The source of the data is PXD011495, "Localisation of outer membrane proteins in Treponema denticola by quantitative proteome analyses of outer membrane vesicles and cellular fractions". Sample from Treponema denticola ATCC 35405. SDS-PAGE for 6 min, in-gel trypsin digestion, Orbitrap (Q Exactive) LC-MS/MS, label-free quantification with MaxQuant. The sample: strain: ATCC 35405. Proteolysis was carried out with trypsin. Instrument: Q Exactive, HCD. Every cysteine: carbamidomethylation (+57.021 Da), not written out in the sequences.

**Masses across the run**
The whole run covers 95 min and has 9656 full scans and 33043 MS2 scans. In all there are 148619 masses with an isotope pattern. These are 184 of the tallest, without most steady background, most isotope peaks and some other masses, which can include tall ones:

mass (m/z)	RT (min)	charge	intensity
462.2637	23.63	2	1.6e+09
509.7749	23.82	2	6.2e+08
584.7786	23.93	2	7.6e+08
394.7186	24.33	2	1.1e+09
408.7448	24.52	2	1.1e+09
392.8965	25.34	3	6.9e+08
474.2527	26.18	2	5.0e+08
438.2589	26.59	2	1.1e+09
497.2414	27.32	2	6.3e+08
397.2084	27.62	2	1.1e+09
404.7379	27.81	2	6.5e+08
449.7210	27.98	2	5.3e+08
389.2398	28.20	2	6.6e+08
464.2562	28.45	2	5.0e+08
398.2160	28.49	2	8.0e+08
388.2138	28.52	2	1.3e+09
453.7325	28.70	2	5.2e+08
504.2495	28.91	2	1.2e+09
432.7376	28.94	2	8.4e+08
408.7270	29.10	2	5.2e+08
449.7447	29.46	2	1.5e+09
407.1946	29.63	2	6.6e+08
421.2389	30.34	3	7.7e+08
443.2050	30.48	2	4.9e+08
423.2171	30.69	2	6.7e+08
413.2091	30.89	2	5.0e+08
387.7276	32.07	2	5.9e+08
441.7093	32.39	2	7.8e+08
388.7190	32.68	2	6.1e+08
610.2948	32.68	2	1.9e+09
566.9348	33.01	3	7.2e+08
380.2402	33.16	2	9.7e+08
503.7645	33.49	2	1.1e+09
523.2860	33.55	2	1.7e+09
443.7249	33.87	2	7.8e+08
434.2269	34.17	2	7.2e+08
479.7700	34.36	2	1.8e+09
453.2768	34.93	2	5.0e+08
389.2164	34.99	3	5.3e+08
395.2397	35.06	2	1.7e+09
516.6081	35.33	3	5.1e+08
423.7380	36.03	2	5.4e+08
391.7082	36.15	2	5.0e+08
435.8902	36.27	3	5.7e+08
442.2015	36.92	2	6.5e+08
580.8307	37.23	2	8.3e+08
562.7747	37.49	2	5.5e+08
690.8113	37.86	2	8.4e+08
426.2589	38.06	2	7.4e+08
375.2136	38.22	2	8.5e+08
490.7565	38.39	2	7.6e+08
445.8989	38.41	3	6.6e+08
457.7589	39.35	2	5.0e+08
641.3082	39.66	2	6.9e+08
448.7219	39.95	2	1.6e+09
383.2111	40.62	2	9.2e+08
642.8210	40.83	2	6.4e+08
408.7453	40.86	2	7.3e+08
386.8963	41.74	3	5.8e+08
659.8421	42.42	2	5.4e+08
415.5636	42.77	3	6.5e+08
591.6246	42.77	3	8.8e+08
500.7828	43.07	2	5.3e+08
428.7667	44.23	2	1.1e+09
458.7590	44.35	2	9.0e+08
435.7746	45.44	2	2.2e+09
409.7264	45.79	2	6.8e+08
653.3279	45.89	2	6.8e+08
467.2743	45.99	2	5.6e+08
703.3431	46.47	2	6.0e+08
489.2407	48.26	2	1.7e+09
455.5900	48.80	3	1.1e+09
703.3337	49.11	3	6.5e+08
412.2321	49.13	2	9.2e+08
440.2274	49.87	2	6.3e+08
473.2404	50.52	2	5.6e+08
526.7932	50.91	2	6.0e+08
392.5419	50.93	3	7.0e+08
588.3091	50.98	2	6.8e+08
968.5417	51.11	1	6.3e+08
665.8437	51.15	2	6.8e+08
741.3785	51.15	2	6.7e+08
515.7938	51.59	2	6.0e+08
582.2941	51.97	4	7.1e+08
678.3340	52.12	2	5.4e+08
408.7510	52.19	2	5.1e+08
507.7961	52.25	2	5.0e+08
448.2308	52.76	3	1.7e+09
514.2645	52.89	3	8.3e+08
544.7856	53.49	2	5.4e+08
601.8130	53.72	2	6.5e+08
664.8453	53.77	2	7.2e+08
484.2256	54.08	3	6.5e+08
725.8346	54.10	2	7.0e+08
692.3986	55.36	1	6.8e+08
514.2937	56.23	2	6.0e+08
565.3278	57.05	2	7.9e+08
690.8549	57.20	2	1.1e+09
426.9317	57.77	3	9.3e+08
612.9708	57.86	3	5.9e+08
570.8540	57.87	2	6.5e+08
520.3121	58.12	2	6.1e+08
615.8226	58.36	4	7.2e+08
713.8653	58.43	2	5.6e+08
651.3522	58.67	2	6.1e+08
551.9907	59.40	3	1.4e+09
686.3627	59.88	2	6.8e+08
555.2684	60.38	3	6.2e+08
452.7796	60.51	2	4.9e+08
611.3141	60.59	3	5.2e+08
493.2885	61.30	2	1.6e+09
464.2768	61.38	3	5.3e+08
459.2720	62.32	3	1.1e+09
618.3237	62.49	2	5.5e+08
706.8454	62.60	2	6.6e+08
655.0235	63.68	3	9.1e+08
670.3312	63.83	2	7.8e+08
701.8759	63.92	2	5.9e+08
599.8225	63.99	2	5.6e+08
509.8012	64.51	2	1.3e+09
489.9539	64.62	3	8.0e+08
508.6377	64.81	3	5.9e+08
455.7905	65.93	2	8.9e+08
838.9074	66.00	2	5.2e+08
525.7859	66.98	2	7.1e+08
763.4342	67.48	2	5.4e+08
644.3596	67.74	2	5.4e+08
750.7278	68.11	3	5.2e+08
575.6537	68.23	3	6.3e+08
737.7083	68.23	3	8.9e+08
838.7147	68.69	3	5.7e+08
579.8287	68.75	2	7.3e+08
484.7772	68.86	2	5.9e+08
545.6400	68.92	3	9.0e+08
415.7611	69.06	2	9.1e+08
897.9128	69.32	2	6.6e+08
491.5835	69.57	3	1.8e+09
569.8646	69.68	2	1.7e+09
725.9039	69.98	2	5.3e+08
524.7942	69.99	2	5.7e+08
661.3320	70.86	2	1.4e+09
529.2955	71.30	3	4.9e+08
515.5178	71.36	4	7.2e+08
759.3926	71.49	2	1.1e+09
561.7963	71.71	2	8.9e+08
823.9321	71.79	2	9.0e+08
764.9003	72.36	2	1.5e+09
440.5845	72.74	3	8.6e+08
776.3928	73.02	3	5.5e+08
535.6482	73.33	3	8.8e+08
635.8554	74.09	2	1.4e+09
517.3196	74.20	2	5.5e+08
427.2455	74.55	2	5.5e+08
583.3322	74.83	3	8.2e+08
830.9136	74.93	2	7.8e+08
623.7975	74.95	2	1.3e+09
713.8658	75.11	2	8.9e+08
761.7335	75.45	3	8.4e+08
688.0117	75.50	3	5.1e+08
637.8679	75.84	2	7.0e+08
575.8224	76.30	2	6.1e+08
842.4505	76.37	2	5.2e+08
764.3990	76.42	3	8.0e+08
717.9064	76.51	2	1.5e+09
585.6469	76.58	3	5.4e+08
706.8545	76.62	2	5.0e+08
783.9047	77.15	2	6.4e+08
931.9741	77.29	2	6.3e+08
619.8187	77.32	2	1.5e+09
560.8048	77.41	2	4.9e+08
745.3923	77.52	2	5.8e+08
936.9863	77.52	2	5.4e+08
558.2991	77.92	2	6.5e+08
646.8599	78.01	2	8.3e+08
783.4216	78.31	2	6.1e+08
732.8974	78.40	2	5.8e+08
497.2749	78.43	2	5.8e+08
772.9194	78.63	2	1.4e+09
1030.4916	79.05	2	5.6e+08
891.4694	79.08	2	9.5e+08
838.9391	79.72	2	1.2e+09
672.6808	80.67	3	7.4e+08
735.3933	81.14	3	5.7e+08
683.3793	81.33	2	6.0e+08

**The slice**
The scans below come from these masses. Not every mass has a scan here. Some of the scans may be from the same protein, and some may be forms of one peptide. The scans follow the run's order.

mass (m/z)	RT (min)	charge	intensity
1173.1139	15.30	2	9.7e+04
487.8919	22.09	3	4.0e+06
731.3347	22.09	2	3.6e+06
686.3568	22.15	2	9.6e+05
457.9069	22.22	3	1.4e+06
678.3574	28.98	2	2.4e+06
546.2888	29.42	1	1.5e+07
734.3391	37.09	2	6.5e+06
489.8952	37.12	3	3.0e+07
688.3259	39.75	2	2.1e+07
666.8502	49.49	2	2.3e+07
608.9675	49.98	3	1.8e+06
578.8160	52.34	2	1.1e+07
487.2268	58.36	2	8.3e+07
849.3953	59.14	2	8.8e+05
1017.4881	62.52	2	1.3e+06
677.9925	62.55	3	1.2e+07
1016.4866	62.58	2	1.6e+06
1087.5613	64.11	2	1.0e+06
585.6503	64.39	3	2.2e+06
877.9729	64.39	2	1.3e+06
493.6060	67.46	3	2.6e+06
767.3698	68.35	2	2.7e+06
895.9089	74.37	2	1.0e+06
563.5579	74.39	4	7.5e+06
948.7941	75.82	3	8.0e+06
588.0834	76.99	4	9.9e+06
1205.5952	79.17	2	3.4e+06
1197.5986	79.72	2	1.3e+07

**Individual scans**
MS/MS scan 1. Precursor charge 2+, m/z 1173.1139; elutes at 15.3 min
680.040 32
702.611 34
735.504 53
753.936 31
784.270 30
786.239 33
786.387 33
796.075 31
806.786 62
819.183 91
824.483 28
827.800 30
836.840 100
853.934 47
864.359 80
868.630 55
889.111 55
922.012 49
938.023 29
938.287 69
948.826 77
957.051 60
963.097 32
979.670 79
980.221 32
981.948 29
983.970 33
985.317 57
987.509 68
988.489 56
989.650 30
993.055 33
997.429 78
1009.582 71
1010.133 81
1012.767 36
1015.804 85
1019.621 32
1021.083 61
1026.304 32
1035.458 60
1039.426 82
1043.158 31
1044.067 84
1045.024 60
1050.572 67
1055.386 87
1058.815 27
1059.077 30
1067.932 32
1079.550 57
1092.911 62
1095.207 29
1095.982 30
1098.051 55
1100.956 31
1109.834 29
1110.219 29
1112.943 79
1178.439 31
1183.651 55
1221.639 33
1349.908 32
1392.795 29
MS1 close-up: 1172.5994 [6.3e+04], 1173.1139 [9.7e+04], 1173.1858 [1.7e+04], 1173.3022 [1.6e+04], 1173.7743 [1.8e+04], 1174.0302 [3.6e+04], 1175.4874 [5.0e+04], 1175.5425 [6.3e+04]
Peaks accounted for: nothing assigned
Likeliest peptide: no reliable match

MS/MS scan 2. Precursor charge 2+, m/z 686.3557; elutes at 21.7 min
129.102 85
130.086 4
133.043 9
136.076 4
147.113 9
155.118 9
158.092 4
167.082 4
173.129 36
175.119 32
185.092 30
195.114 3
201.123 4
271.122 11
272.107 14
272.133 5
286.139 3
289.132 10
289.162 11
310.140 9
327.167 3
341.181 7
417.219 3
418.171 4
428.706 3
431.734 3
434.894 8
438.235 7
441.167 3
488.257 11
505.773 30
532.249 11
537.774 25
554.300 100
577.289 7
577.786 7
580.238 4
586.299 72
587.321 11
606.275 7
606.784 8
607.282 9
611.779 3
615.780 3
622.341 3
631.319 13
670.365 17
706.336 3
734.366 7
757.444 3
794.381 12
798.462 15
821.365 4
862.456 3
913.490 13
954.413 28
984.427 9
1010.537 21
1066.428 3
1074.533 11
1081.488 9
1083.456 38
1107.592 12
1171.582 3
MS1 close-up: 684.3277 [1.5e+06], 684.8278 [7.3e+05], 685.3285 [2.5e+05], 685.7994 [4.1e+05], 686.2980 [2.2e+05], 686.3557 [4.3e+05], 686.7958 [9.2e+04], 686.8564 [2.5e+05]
Peaks accounted for:
y1+: 175.119
y3+: 417.219
y4+: 488.257
y5+: 587.321
y6+: 734.366
y7+: 862.456
y7++: 431.734
y9+: 1074.533
y9++: 537.774
y10+: 1171.582
y10++: 586.299
b2+: 201.123
y1-NH3+: 158.092
y6-CH4SO+: 670.365
y7-CH4SO+: 798.462
y8-CH4SO+: 913.490
y9-CH4SO+: 1010.537
y9-CH4SO++: 505.773
y10-CH4SO+: 1107.592
y10-CH4SO++: 554.300
y10-H2O++: 577.289
y10-NH3++: 577.786
a2+: 173.129
int PPD: 310.140
int PDK: 341.181
int PPDK: 438.235
Likeliest peptide: TVPPDKM[Oxidation]VANQR (confidence 98%)
Source protein: TldD/PmbA family protein (TDE_2406, Q73JL2)

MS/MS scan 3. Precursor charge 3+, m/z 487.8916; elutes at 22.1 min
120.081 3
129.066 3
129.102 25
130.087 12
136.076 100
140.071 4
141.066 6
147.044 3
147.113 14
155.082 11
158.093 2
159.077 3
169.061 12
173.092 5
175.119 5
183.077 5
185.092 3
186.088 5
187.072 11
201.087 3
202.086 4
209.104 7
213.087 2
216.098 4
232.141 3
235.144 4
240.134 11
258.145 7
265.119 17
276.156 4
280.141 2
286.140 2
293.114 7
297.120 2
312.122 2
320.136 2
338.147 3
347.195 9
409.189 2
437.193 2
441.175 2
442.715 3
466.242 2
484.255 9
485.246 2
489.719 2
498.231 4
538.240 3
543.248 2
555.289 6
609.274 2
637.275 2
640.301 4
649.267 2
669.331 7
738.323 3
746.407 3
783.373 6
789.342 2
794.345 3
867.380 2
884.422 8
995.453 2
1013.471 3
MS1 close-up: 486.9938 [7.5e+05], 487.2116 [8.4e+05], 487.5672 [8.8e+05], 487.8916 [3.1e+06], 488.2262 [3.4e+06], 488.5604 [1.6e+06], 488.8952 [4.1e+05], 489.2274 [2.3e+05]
Peaks accounted for:
y1+: 147.113
y2+: 276.156
y3+: 347.195
y4+: 484.255
y5+: 555.289
y6+: 669.331
y7+: 783.373
y8+: 884.422
y8++: 442.715
y9+: 1013.471
b2+: 187.072
b3+: 286.140
y1-H2O+: 129.102
y1-NH3+: 130.087
y4-H2O+: 466.242
y9-H2O+: 995.453
y9-H2O++: 498.231
b2-H2O+: 169.061
a2+: 159.077
a3+: 258.145
int NA-CO: 158.093
int AE-CO: 173.092
int AE-H2O: 183.077
int NA: 186.088
int AE: 201.087
int AH: 209.104
int TN: 216.098
int YE-CO: 265.119
int AHA: 280.141
int YE: 293.114
int HAE-H2O: 320.136
int HAE: 338.147
int NNAH: 437.193
Y immonium: 136.076
Likeliest peptide: EGVYETNNAHAEK (confidence 99%)
Source protein: Hydrogenase accessory protein HypB (hypB, Q73KQ2)

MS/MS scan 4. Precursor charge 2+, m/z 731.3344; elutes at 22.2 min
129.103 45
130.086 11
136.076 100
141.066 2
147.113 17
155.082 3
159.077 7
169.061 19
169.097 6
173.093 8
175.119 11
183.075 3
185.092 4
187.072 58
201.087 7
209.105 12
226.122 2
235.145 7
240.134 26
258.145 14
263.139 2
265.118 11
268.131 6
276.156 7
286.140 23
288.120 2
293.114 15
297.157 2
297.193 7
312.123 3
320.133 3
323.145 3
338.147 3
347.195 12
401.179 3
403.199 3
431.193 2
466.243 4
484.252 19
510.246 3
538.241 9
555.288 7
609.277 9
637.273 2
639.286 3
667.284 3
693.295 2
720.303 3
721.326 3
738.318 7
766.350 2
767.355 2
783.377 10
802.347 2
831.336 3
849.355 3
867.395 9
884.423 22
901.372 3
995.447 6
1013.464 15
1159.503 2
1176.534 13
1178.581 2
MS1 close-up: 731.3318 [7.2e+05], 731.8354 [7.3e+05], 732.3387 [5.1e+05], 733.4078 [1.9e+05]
The same neutral mass as scan 3, in a different charge state and at about the same time. The peaks in common include that scan's y1+, y2+, y3+, y4+, y5+, y7+, y8+ and y9+.
Peaks accounted for:
y1+: 147.113
y2+: 276.156
y3+: 347.195
y4+: 484.252
y5+: 555.288
y7+: 783.377
y8+: 884.423
y9+: 1013.464
y10+: 1176.534
b2+: 187.072
b3+: 286.140
y1-H2O+: 129.103
y1-NH3+: 130.086
y4-H2O+: 466.243
y7-NH3+: 766.350
y8-NH3+: 867.395
y9-H2O+: 995.447
y10-NH3+: 1159.503
b2-H2O+: 169.061
b3-H2O+: 268.131
b4-H2O+: 431.193
a2+: 159.077
a3+: 258.145
int AE-CO: 173.093
int AE-H2O: 183.075
int AE: 201.087
int AH: 209.105
int VY-CO: 235.145
int VY: 263.139
int YE-CO: 265.118
int YE: 293.114
int NAH: 323.145
int HAE: 338.147
int TNNA: 401.179
Y immonium: 136.076
Likeliest peptide: EGVYETNNAHAEK (confidence 99%)
Source protein: Hydrogenase accessory protein HypB (hypB, Q73KQ2)

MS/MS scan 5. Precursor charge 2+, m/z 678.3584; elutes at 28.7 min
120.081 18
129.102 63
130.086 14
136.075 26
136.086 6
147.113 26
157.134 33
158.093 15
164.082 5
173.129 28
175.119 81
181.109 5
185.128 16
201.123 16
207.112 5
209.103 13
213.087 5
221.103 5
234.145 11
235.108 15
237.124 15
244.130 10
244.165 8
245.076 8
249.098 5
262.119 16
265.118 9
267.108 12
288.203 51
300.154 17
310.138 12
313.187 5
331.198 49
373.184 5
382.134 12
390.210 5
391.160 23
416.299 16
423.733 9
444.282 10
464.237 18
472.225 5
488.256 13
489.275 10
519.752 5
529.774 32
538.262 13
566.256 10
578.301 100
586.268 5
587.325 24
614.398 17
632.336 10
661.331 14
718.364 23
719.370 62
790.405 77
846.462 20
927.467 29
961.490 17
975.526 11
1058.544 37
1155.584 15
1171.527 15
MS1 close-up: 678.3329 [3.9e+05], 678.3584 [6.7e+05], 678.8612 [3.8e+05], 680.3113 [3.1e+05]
Against scan 2, this peptide measures about 15.99 Da lighter. The peaks in common include scan 2's b2+, y1+, y4+ and y5+. Moved by the same mass, divided by the ion's charge: scan 2's y6+ to 718.364, y7+ to 846.462, y7++ to 423.733, y9+ to 1058.544, y9++ to 529.774.
Peaks accounted for:
y1+: 175.119
y4+: 488.256
y5+: 587.325
y6+: 718.364
y7+: 846.462
y7++: 423.733
y8+: 961.490
y9+: 1058.544
y9++: 529.774
y10+: 1155.584
y10++: 578.301
b2+: 201.123
y1-NH3+: 158.093
a2+: 173.129
int PPD: 310.138
int PDKM: 472.225
Likeliest peptide: TVPPDKMVANQR (confidence 99%)
Source protein: TldD/PmbA family protein (TDE_2406, Q73JL2)

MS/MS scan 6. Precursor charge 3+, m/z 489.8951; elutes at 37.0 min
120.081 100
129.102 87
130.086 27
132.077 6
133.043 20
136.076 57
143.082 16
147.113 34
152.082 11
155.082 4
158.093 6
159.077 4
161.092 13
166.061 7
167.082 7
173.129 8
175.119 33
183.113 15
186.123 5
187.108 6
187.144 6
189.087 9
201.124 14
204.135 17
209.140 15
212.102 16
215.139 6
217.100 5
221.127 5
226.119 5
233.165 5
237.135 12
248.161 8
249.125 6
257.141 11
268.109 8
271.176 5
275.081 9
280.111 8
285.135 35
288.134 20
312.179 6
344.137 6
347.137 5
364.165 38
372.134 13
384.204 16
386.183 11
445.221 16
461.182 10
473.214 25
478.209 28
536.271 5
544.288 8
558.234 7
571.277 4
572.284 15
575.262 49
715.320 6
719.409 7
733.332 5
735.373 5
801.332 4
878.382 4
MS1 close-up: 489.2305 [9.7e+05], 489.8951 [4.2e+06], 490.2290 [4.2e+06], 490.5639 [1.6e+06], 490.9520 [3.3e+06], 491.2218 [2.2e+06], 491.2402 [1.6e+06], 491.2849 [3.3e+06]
Peaks accounted for:
y1+: 147.113
y2+: 204.135
y3+: 364.165
y4+: 478.209
y5+: 575.262
y5++: 288.134
y7+: 733.332
b2+: 189.087
b4+: 473.214
b5+: 572.284
y1-H2O+: 129.102
y1-NH3+: 130.086
y2-H2O+: 186.123
y2-NH3+: 187.108
y3-NH3+: 347.137
y4-NH3+: 461.182
y5-NH3+: 558.234
y7-H2O+: 715.320
y8-H2O+: 878.382
a2+: 161.092
a4+: 445.221
a5+: 544.288
int GT: 159.077
int HV-CO: 209.140
int PN: 212.102
int TF-CO: 221.127
int HV: 237.135
int TF: 249.125
int FH-CO: 257.141
int NC: 275.081
int FH: 285.135
int PNC: 372.134
int FHV: 384.204
int TFH: 386.183
F immonium: 120.081
C(cam) immonium: 133.043
Y immonium: 136.076
Likeliest peptide: STFHVYGTPNCGK (confidence 99%)
Source protein: TldD/PmbA family protein (TDE_2406, Q73JL2)

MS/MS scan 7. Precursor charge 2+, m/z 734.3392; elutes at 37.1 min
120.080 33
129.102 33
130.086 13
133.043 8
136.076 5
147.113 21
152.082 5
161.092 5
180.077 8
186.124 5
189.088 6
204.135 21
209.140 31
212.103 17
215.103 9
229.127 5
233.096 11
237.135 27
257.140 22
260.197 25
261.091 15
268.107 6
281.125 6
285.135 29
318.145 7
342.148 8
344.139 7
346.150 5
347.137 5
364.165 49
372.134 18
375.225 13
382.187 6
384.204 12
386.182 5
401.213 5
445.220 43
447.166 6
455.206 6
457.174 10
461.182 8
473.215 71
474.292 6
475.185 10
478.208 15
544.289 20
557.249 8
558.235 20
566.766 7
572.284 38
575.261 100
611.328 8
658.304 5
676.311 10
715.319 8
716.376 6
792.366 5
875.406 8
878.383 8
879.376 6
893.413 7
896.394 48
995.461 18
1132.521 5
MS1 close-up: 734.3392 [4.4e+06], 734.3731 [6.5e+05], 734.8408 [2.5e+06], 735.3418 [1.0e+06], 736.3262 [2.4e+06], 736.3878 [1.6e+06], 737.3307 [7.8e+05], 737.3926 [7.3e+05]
Same neutral mass as scan 6, in a different charge state and at about the same time. Shared peaks include that scan's b2+, b4+, b5+, y1+, y2+, y3+, y4+ and y5+.
Peaks accounted for:
y1+: 147.113
y2+: 204.135
y3+: 364.165
y4+: 478.208
y5+: 575.261
y6+: 676.311
y8+: 896.394
y9+: 995.461
y10+: 1132.521
y10++: 566.766
b2+: 189.088
b4+: 473.215
b5+: 572.284
b7+: 792.366
b8+: 893.413
y1-H2O+: 129.102
y1-NH3+: 130.086
y2-H2O+: 186.124
y3-NH3+: 347.137
y4-NH3+: 461.182
y5-NH3+: 558.235
y6-H2O+: 658.304
y7-H2O+: 715.319
y8-H2O+: 878.383
y8-NH3+: 879.376
b3-H2O+: 318.145
b4-H2O+: 455.206
b8-H2O+: 875.406
a2+: 161.092
a4+: 445.220
a5+: 544.289
int HV-CO: 209.140
int PN: 212.103
int HV: 237.135
int FH-CO: 257.140
int FH: 285.135
int PNC: 372.134
int FHV: 384.204
int TFH: 386.182
F immonium: 120.080
C(cam) immonium: 133.043
Y immonium: 136.076
Likeliest peptide: STFHVYGTPNCGK (confidence 99%)
Source protein: TldD/PmbA family protein (TDE_2406, Q73JL2)

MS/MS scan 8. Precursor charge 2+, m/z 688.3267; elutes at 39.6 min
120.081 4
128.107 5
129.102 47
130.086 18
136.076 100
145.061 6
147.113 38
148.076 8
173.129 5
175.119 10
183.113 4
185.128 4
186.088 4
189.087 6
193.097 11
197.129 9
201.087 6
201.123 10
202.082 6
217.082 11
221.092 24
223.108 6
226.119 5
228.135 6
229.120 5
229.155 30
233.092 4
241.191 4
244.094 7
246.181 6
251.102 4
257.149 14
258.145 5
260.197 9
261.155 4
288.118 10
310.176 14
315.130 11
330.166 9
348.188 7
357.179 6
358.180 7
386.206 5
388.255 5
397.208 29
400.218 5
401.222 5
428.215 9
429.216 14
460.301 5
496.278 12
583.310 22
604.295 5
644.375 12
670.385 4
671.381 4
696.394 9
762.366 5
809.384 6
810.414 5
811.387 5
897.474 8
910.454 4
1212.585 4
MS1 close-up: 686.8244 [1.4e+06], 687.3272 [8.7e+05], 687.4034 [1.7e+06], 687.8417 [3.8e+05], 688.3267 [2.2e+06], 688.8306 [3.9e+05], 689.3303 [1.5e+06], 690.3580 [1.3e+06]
Peaks accounted for:
y1+: 147.113
y2+: 310.176
y3+: 397.208
y4+: 496.278
y5+: 583.310
y6+: 696.394
y8+: 897.474
y12+: 1212.585
b2+: 221.092
y1-H2O+: 129.102
y1-NH3+: 130.086
a2+: 193.097
int GS: 145.061
int LS-CO: 173.129
int LS-H2O: 183.113
int LS: 201.123
int NS: 202.082
int SY-CO: 223.108
int NL: 228.135
int SY-H2O: 233.092
int SY: 251.102
Y immonium: 136.076
Likeliest peptide: YGSGNSNLSVSYK (confidence 99%)
Source protein: CopG family transcriptional regulator (TDE_1962, Q73LA3)

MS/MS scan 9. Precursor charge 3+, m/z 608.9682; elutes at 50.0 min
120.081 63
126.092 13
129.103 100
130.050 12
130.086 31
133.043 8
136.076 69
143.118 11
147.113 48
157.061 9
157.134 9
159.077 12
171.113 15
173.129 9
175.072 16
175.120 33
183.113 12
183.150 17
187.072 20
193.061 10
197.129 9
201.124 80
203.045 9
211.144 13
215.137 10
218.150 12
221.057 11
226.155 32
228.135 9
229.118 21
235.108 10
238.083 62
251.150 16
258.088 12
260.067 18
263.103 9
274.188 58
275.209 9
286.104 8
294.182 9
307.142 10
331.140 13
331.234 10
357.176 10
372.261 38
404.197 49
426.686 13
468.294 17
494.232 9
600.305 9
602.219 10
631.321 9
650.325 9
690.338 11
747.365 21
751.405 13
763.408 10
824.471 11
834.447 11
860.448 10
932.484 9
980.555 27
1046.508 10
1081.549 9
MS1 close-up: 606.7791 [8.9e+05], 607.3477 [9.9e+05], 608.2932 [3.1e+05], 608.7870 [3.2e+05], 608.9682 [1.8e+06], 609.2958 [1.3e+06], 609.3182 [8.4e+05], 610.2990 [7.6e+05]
Peaks accounted for:
y1+: 147.113
y2+: 275.209
y3+: 372.261
y6+: 751.405
y10+: 1081.549
b2+: 229.118
y1-H2O+: 129.103
y1-NH3+: 130.086
a2+: 201.124
Y immonium: 136.076
Likeliest peptide: DLIGEDTGSSVYTDPKK (confidence 90%)
Source protein: Lipoprotein (TDE_2139, Q73KS8)

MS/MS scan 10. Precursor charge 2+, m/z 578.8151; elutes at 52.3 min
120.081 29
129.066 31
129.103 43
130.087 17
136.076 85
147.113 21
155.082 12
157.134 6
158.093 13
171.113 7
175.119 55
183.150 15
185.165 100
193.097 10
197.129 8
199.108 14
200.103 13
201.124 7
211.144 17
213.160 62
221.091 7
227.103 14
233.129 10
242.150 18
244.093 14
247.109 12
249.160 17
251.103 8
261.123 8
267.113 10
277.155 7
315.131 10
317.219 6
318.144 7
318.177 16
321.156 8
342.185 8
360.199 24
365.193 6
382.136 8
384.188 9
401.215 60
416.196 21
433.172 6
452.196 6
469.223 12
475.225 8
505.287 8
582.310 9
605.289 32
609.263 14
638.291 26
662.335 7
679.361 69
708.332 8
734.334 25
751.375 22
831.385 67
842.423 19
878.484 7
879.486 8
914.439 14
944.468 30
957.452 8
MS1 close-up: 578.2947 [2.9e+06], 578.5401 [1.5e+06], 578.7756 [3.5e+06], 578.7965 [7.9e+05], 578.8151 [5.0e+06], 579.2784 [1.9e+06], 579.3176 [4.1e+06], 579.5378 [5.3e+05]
Peaks accounted for:
y1+: 175.119
y3+: 401.215
y7+: 831.385
y7++: 416.196
y8+: 944.468
b2+: 213.160
y1-NH3+: 158.093
y3-NH3+: 384.188
a2+: 185.165
Likeliest peptide: VILSEVDPER (confidence 90%)
Source protein: Sorbitol dehydrogenase, putative (TDE_0075, Q73RL3)

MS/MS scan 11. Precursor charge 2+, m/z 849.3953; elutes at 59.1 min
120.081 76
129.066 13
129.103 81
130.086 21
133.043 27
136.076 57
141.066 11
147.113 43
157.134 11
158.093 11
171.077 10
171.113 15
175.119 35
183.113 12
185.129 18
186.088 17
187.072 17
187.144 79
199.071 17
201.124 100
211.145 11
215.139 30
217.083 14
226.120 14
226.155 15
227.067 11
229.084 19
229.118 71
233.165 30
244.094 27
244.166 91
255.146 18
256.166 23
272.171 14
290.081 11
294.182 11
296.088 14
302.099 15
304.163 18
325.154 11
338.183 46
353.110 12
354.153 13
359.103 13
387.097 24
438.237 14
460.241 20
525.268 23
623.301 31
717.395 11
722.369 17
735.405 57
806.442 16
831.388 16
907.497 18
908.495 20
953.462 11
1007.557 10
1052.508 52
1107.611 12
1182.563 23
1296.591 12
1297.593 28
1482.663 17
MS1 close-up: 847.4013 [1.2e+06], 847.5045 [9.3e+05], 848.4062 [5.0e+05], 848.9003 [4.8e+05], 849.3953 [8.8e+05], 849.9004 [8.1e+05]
Peaks accounted for:
y1+: 147.113
y2+: 244.166
y4+: 460.241
y5+: 623.301
y6+: 722.369
y9+: 953.462
b2+: 229.118
y1-H2O+: 129.103
y1-NH3+: 130.086
y2-H2O+: 226.155
a2+: 201.124
int GED: 302.099
Y immonium: 136.076
Likeliest peptide: DLIGEDTGSSVYTDPK at M+1 (confidence 85%)
Source protein: Lipoprotein (TDE_2139, Q73KS8)

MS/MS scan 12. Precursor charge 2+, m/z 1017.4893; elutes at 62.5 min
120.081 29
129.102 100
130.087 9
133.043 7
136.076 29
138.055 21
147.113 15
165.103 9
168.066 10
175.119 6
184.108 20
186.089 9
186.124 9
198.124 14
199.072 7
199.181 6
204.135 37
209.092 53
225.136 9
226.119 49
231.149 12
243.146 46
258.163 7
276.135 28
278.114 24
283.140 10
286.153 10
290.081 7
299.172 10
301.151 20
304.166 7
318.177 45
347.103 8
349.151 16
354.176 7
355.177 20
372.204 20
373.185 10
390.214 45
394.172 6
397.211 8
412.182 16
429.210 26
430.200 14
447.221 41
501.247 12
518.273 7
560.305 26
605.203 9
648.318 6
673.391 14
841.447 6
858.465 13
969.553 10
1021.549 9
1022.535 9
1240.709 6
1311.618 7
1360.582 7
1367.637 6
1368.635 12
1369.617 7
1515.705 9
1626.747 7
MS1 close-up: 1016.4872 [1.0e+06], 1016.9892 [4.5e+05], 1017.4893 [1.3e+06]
Peaks accounted for:
y1+: 147.113
y2+: 204.135
y3+: 318.177
y4+: 447.221
y5+: 560.305
y6+: 673.391
y8+: 858.465
y12+: 1367.637
b2+: 243.146
b3+: 390.214
b4+: 518.273
y1-H2O+: 129.102
y1-NH3+: 130.087
y2-H2O+: 186.124
y3-NH3+: 301.151
y4-H2O+: 429.210
y8-NH3+: 841.447
b2-H2O+: 225.136
b2-NH3+: 226.119
b3-H2O+: 372.204
b3-NH3+: 373.185
b4-NH3+: 501.247
b5-NH3+: 648.318
int GQ: 186.089
int FQ: 276.135
int CE: 290.081
int GQL: 299.172
int GCE: 347.103
int YGQ: 349.151
F immonium: 120.081
C(cam) immonium: 133.043
Y immonium: 136.076
y12+ M+1: 1368.635
Likeliest peptide: NKFQFGCEYGQLIENGK at M+2 (confidence 99%)
Source protein: TldD/PmbA family protein (TDE_2406, Q73JL2)

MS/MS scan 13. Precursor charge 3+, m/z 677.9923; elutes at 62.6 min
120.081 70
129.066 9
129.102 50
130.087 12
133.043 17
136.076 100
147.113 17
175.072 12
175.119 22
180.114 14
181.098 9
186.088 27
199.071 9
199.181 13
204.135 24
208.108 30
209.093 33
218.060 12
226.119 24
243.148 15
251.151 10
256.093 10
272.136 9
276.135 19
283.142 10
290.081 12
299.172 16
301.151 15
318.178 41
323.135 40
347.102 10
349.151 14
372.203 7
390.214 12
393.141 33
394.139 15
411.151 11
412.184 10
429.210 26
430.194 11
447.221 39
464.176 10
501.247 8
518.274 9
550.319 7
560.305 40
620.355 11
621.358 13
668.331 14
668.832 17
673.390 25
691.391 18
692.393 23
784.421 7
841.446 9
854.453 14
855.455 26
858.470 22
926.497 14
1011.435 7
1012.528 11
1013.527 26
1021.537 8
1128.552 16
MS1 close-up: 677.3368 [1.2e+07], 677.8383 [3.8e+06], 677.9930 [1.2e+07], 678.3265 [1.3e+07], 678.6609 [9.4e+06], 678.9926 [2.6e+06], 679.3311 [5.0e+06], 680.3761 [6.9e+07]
Peaks accounted for:
y1+: 147.113
y2+: 204.135
y3+: 318.178
y4+: 447.221
y5+: 560.305
y6+: 673.390
y8+: 858.470
y9+: 1021.537
b2+: 243.148
b3+: 390.214
b4+: 518.274
b8+: 1011.435
y1-H2O+: 129.102
y1-NH3+: 130.087
y3-NH3+: 301.151
y4-H2O+: 429.210
y4-NH3+: 430.194
y7-NH3+: 784.421
y8-NH3+: 841.446
b2-NH3+: 226.119
b3-H2O+: 372.203
b4-NH3+: 501.247
int GQ: 186.088
int GC: 218.060
int FQ: 276.135
int CE: 290.081
int GQL: 299.172
int GCE: 347.102
int YGQ: 349.151
F immonium: 120.081
C(cam) immonium: 133.043
Y immonium: 136.076
Likeliest peptide: NKFQFGCEYGQLIENGK (confidence 99%)
Source protein: TldD/PmbA family protein (TDE_2406, Q73JL2)

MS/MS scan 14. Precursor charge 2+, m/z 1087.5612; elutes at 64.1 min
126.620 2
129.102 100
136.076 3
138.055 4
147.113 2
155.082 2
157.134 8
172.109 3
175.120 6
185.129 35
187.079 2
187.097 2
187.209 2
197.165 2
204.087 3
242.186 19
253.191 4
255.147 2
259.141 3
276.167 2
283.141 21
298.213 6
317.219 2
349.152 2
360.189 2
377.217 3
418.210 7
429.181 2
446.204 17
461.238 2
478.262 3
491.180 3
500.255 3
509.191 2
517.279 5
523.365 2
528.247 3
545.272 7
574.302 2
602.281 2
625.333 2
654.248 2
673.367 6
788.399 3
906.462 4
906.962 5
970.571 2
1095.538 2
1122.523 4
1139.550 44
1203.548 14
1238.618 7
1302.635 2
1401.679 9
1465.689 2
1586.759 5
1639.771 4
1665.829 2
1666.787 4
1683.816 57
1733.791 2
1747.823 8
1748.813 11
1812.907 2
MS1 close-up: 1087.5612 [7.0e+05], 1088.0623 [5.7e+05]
Peaks accounted for: nothing assigned
Likeliest peptide: unassigned

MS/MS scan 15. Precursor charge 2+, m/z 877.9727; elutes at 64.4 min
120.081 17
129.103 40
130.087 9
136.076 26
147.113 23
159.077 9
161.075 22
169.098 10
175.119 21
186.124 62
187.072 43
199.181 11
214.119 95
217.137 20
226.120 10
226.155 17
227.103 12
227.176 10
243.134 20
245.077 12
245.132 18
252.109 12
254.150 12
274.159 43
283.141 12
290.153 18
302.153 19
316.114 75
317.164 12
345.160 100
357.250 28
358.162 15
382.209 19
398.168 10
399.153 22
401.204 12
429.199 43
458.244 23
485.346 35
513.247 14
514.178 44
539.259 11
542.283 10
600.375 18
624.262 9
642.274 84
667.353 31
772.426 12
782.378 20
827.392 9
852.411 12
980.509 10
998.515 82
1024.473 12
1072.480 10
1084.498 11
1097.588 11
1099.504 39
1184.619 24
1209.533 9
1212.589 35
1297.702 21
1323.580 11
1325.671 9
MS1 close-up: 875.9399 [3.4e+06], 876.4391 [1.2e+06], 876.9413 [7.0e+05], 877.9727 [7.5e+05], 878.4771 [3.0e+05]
Peaks accounted for:
y1+: 147.113
y3+: 357.250
y4+: 485.346
y5+: 600.375
y7+: 772.426
y9+: 998.515
y10+: 1097.588
y11+: 1184.619
y12+: 1297.702
b2+: 214.119
b3+: 345.160
b4+: 458.244
y1-H2O+: 129.103
y1-NH3+: 130.087
y9-H2O+: 980.509
a2+: 186.124
a3+: 317.164
int PEGD: 399.153
int PEGDD: 514.178
int PEGDDK: 642.274
Likeliest peptide: NVMILSVPEGDDKPLK (confidence 99%)
Source protein: Hydrogenase accessory protein HypB (hypB, Q73KQ2)

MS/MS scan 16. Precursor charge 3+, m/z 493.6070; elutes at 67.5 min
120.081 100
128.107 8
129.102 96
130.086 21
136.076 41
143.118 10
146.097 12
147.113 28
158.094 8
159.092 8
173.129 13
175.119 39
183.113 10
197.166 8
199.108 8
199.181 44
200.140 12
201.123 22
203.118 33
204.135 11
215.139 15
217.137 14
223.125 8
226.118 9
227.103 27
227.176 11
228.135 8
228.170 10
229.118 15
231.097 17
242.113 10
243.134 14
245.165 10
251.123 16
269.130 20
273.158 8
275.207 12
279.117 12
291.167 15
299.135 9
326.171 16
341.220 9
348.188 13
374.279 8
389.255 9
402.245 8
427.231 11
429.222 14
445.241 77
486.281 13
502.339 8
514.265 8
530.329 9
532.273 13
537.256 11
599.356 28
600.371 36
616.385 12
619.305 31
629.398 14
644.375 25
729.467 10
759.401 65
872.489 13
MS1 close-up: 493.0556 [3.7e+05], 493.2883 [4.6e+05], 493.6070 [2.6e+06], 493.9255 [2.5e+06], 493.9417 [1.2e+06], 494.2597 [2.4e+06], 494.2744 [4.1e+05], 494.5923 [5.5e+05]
Peaks accounted for:
y1+: 147.113
y2+: 204.135
y3+: 291.167
y4+: 348.188
y5+: 445.241
y5++: 223.125
y6+: 532.273
y7+: 619.305
b3+: 389.255
b4+: 502.339
b5+: 616.385
b6+: 729.467
y1-H2O+: 129.102
y1-NH3+: 130.086
y3-H2O+: 273.158
y5-H2O+: 427.231
y6-H2O+: 514.265
b5-NH3+: 599.356
int SPG: 242.113
int PGSG: 299.135
int LLN: 341.220
F immonium: 120.081
Likeliest peptide: KFLLNLMSSPGSGK (confidence 99%)
Source protein: Hydrogenase accessory protein HypB (hypB, Q73KQ2)

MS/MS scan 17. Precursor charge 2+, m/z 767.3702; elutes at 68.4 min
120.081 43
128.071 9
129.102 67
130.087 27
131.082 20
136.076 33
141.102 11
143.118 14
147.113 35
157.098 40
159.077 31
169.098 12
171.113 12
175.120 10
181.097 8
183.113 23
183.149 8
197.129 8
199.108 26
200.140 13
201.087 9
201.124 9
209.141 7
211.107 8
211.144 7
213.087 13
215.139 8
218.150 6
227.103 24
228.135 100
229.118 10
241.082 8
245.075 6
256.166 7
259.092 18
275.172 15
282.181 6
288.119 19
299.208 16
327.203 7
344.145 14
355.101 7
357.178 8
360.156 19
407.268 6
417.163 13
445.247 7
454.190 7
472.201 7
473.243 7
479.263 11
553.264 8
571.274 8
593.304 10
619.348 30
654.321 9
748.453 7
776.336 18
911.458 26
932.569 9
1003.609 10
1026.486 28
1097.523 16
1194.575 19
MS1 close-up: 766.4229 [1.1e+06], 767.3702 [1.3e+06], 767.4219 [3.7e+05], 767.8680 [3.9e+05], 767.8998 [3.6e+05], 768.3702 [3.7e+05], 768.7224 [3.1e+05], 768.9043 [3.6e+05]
Peaks accounted for: nothing assigned
Likeliest peptide: not identified

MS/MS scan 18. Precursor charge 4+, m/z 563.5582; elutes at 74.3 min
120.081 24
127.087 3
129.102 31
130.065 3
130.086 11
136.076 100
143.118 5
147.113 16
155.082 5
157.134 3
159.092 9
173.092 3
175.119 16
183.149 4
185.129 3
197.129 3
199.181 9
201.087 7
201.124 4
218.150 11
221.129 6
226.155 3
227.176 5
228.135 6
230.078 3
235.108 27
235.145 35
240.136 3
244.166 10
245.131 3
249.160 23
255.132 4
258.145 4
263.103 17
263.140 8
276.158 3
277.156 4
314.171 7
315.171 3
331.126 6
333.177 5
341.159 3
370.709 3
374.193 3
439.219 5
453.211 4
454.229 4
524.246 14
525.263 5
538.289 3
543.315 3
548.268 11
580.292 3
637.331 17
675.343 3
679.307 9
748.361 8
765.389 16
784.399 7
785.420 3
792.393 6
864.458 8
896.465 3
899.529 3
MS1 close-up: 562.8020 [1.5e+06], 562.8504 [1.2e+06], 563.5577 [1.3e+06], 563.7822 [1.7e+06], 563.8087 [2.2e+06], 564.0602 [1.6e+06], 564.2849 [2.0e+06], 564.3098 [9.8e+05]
Peaks accounted for: nothing assigned
Likeliest peptide: no confident match

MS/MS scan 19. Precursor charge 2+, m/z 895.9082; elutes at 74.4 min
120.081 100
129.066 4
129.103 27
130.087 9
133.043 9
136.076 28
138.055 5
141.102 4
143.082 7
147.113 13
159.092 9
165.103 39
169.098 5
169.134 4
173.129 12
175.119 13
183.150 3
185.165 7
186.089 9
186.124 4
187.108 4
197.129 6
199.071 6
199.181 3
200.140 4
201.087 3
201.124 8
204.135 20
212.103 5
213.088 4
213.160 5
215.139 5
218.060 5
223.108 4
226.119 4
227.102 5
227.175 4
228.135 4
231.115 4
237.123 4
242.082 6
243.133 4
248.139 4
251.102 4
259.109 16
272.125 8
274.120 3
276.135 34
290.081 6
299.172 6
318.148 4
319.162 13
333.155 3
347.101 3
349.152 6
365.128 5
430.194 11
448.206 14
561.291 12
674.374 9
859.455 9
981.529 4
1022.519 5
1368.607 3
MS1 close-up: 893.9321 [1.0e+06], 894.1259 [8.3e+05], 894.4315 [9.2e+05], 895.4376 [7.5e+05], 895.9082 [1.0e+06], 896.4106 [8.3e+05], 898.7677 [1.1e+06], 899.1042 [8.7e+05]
Peaks accounted for:
y1+: 147.113
y2+: 204.135
y3+: 319.162
y4+: 448.206
y5+: 561.291
y6+: 674.374
y8+: 859.455
y9+: 1022.519
y12+: 1368.607
b2+: 276.135
y1-H2O+: 129.103
y1-NH3+: 130.087
y2-H2O+: 186.124
y2-NH3+: 187.108
y4-H2O+: 430.194
b2-NH3+: 259.109
a2+: 248.139
int GQ: 186.089
int LI-CO: 199.181
int IE-CO: 215.139
int GC: 218.060
int LI: 227.175
int IE: 243.133
int CE: 290.081
int GQL: 299.172
int QFG: 333.155
int GCE: 347.101
int YGQ: 349.152
int FGC: 365.128
F immonium: 120.081
C(cam) immonium: 133.043
Y immonium: 136.076
Likeliest peptide: FQFGCEYGQLIEN[Deamidated]GK (confidence 99%)
Source protein: TldD/PmbA family protein (TDE_2406, Q73JL2)

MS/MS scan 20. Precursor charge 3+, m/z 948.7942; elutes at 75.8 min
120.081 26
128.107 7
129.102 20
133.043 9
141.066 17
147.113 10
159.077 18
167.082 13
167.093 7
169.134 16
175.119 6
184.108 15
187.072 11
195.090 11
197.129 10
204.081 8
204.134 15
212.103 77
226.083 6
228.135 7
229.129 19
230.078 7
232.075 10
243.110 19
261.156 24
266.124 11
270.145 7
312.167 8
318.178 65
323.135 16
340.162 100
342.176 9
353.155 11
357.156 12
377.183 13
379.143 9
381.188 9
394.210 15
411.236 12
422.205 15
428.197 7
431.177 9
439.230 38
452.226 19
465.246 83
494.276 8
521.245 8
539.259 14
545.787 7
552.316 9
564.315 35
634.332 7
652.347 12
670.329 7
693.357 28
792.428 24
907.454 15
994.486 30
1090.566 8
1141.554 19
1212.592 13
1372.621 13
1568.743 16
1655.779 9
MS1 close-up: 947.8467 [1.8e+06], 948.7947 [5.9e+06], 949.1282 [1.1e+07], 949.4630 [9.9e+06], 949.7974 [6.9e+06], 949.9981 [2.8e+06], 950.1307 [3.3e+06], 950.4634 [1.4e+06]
Peaks accounted for:
y1+: 147.113
y2+: 204.134
y3+: 261.156
y4+: 318.178
y5+: 465.246
y6+: 564.315
y7+: 693.357
y8+: 792.428
y9+: 907.454
y10+: 994.486
y11+: 1141.554
y12+: 1212.592
y13+: 1372.621
y15+: 1568.743
y16+: 1655.779
b2+: 187.072
y1-H2O+: 129.102
a2+: 159.077
int GHA: 266.124
int PNQ: 340.162
int NQV: 342.176
int GHAS: 353.155
int CAF: 379.143
int SVGH: 381.188
int PVCA: 428.197
int SDVE: 431.177
int PNQV: 439.230
int PNQVI: 552.316
F immonium: 120.081
C(cam) immonium: 133.043
Likeliest peptide: GEPNQVISVGHASPVCAFSDVEVFGGGK (confidence 99%)
Source protein: TldD/PmbA family protein (TDE_2406, Q73JL2)

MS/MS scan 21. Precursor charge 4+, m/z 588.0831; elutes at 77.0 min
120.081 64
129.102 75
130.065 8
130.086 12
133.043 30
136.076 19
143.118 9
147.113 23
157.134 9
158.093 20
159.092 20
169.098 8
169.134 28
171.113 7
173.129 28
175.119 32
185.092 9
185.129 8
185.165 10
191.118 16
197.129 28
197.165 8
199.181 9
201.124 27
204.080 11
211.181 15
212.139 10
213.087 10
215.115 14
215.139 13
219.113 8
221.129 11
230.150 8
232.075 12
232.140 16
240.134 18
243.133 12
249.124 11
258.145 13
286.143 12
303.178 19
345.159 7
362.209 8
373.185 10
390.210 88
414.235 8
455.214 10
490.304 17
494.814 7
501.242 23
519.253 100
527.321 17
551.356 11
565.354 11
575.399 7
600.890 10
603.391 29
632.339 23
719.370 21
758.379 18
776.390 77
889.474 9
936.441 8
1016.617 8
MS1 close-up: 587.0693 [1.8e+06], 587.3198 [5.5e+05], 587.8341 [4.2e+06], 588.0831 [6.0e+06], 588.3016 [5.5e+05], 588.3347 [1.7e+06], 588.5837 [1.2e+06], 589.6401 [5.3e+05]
Peaks accounted for:
y1+: 175.119
y2+: 232.140
y3+: 303.178
y4+: 390.210
y5+: 519.253
y6+: 632.339
y7+: 719.370
y8+: 776.390
y9+: 889.474
b2+: 230.150
b4+: 490.304
b5+: 603.391
b9+: 1016.617
b10++: 565.354
y1-NH3+: 158.093
y2-NH3+: 215.115
y4-NH3+: 373.185
y5-H2O+: 501.242
y8-H2O+: 758.379
b2-H2O+: 212.139
int GI-CO: 143.118
int AL-CO: 157.134
int GI: 171.113
int SL-CO: 173.129
int AL: 185.129
int SL: 201.124
int CA-CO: 204.080
int LE-CO: 215.139
int TF-CO: 221.129
int CA: 232.075
int LGS-H2O: 240.134
int LE: 243.133
int TF: 249.124
int LGS: 258.145
int CAL: 345.159
int TFI: 362.209
int IKDG: 414.235
F immonium: 120.081
C(cam) immonium: 133.043
Likeliest peptide: KTFIIKDGILVCALGSLESAGR at M+1 (confidence 99%)
Source protein: TldD/PmbA family protein (TDE_2406, Q73JL2)

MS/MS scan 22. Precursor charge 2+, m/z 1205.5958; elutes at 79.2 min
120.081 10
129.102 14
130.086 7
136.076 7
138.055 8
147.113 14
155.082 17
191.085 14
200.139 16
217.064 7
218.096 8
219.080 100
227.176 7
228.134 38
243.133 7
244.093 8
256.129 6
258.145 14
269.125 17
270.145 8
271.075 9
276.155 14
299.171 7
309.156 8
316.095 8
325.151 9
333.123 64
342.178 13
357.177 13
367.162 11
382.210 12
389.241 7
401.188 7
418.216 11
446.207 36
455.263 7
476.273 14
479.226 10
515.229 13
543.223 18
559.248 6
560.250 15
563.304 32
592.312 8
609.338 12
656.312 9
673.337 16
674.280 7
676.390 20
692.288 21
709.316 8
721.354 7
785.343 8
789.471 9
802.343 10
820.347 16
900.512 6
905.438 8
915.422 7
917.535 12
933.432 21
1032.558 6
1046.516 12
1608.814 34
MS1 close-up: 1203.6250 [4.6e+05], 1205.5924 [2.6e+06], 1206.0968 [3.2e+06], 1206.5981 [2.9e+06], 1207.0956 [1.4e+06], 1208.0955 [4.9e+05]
Peaks accounted for:
y1+: 147.113
y2+: 276.155
y3+: 389.241
y4+: 476.273
y5+: 563.304
y6+: 676.390
y7+: 789.471
y8+: 917.535
y9+: 1032.558
y15+: 1608.814
b2+: 219.080
b3+: 333.123
b4+: 446.207
b5+: 560.250
b6+: 673.337
y1-H2O+: 129.102
y1-NH3+: 130.086
y2-H2O+: 258.145
y8-NH3+: 900.512
b2-CH4SO+: 155.082
b3-CH4SO+: 269.125
b3-NH3+: 316.095
b4-CH4SO+: 382.210
b5-NH3+: 543.223
b6-CH4SO+: 609.338
b6-NH3+: 656.312
b7-NH3+: 785.343
a2+: 191.085
a4+: 418.216
int NL-CO: 200.139
int II: 227.176
int NL: 228.134
int LE: 243.133
int DQ: 244.093
int PGT: 256.129
int ANL: 299.171
int NLN: 342.178
int NLE: 357.177
int NLNL: 455.263
F immonium: 120.081
Likeliest peptide: M[Oxidation]ANLNLEPGTSSFDQIISSIEK (confidence 99%)
Source protein: TldD/PmbA family protein (TDE_2406, Q73JL2)

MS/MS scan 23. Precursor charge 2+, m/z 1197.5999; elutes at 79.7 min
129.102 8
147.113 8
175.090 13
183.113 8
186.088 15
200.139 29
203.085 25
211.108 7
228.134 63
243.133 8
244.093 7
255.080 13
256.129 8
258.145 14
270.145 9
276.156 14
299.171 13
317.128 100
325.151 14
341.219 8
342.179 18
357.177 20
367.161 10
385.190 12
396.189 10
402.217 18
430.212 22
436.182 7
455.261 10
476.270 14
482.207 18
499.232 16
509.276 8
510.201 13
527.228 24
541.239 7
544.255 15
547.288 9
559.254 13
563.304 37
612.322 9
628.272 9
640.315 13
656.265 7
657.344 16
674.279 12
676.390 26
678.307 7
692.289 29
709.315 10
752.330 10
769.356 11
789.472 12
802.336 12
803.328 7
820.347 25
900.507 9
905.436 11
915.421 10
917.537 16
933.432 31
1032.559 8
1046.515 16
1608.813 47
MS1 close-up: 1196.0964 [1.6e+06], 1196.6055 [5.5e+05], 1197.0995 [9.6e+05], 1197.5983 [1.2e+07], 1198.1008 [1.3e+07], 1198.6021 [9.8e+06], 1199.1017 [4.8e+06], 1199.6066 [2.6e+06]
Relative to scan 22, the neutral mass is about 15.99 Da lighter. Shared peaks include that scan's y2+, y4+, y5+, y6+, y7+, y8+, y9+ and y15+. Moved by the same mass: scan 22's b2+ to 203.085, b3+ to 317.128, b4+ to 430.212, b5+ to 544.255, b6+ to 657.344.
Peaks accounted for:
y1+: 147.113
y2+: 276.156
y4+: 476.270
y5+: 563.304
y6+: 676.390
y7+: 789.472
y8+: 917.537
y9+: 1032.559
y15+: 1608.813
b2+: 203.085
b3+: 317.128
b4+: 430.212
b5+: 544.255
b6+: 657.344
y1-H2O+: 129.102
y2-H2O+: 258.145
y8-NH3+: 900.507
b5-NH3+: 527.228
b6-NH3+: 640.315
b7-NH3+: 769.356
a2+: 175.090
a4+: 402.217
int AN: 186.088
int NL-CO: 200.139
int NL: 228.134
int LE: 243.133
int DQ: 244.093
int PGT: 256.129
int ANL: 299.171
int LNL: 341.219
int NLN: 342.179
int NLE: 357.177
int NLNL: 455.261
Likeliest peptide: MANLNLEPGTSSFDQIISSIEK (confidence 99%)
Source protein: TldD/PmbA family protein (TDE_2406, Q73JL2)

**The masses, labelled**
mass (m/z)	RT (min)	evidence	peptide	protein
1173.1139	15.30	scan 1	unknown	-
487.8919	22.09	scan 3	EGVYETNNAHAEK	hypB
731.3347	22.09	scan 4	EGVYETNNAHAEK	hypB
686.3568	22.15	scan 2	TVPPDKM[Oxidation]VANQR	TldD/PmbA family protein (Q73JL2)
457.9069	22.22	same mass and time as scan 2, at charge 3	TVPPDKM[Oxidation]VANQR	TldD/PmbA family protein (Q73JL2)
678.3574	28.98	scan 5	TVPPDKMVANQR	TldD/PmbA family protein (Q73JL2)
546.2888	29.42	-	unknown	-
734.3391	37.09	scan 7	STFHVYGTPNCGK	TldD/PmbA family protein (Q73JL2)
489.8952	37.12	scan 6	STFHVYGTPNCGK	TldD/PmbA family protein (Q73JL2)
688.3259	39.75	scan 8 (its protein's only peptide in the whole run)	YGSGNSNLSVSYK	CopG family transcriptional regulator (Q73LA3) (rests on one peptide)
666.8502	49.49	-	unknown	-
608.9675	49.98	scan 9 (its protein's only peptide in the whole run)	DLIGEDTGSSVYTDPKK	Lipoprotein (Q73KS8) (rests on one peptide)
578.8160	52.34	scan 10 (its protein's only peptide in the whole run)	VILSEVDPER	Sorbitol dehydrogenase, putative (Q73RL3) (rests on one peptide)
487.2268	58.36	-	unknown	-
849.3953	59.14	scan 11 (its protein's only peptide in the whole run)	DLIGEDTGSSVYTDPK at M+1	Lipoprotein (Q73KS8) (rests on one peptide)
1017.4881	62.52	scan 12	NKFQFGCEYGQLIENGK at M+2	TldD/PmbA family protein (Q73JL2)
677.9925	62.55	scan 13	NKFQFGCEYGQLIENGK	TldD/PmbA family protein (Q73JL2)
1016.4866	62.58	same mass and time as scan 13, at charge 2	NKFQFGCEYGQLIENGK	TldD/PmbA family protein (Q73JL2)
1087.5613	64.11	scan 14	unknown	-
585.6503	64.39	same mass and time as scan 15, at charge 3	NVMILSVPEGDDKPLK	hypB
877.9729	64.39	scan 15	NVMILSVPEGDDKPLK	hypB
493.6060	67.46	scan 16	KFLLNLMSSPGSGK	hypB
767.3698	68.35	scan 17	unknown	-
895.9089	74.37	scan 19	FQFGCEYGQLIEN[Deamidated]GK	TldD/PmbA family protein (Q73JL2)
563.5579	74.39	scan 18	unknown	-
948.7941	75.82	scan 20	GEPNQVISVGHASPVCAFSDVEVFGGGK	TldD/PmbA family protein (Q73JL2)
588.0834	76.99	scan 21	KTFIIKDGILVCALGSLESAGR at M+1	TldD/PmbA family protein (Q73JL2)
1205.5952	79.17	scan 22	M[Oxidation]ANLNLEPGTSSFDQIISSIEK	TldD/PmbA family protein (Q73JL2)
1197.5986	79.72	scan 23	MANLNLEPGTSSFDQIISSIEK	TldD/PmbA family protein (Q73JL2)

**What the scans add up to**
- Scans 2, 5, 6, 7, 12, 13, 19, 20, 21, 22 and 23: 7 peptides of TldD/PmbA family protein (TDE_2406, Q73JL2). These scans cover residues 316-337, 343-354, 366-387, 404-420 and 448-488 of its 488 residues.
- Scans 3, 4, 15 and 16: 3 peptides of Hydrogenase accessory protein HypB (hypB, Q73KQ2). These scans cover residues 11-23, 33-46 and 138-153 of its 220 residues.
- Scans 9 and 11: 2 peptides of Lipoprotein (TDE_2139, Q73KS8). These scans cover residues 235-251 of its 261 residues.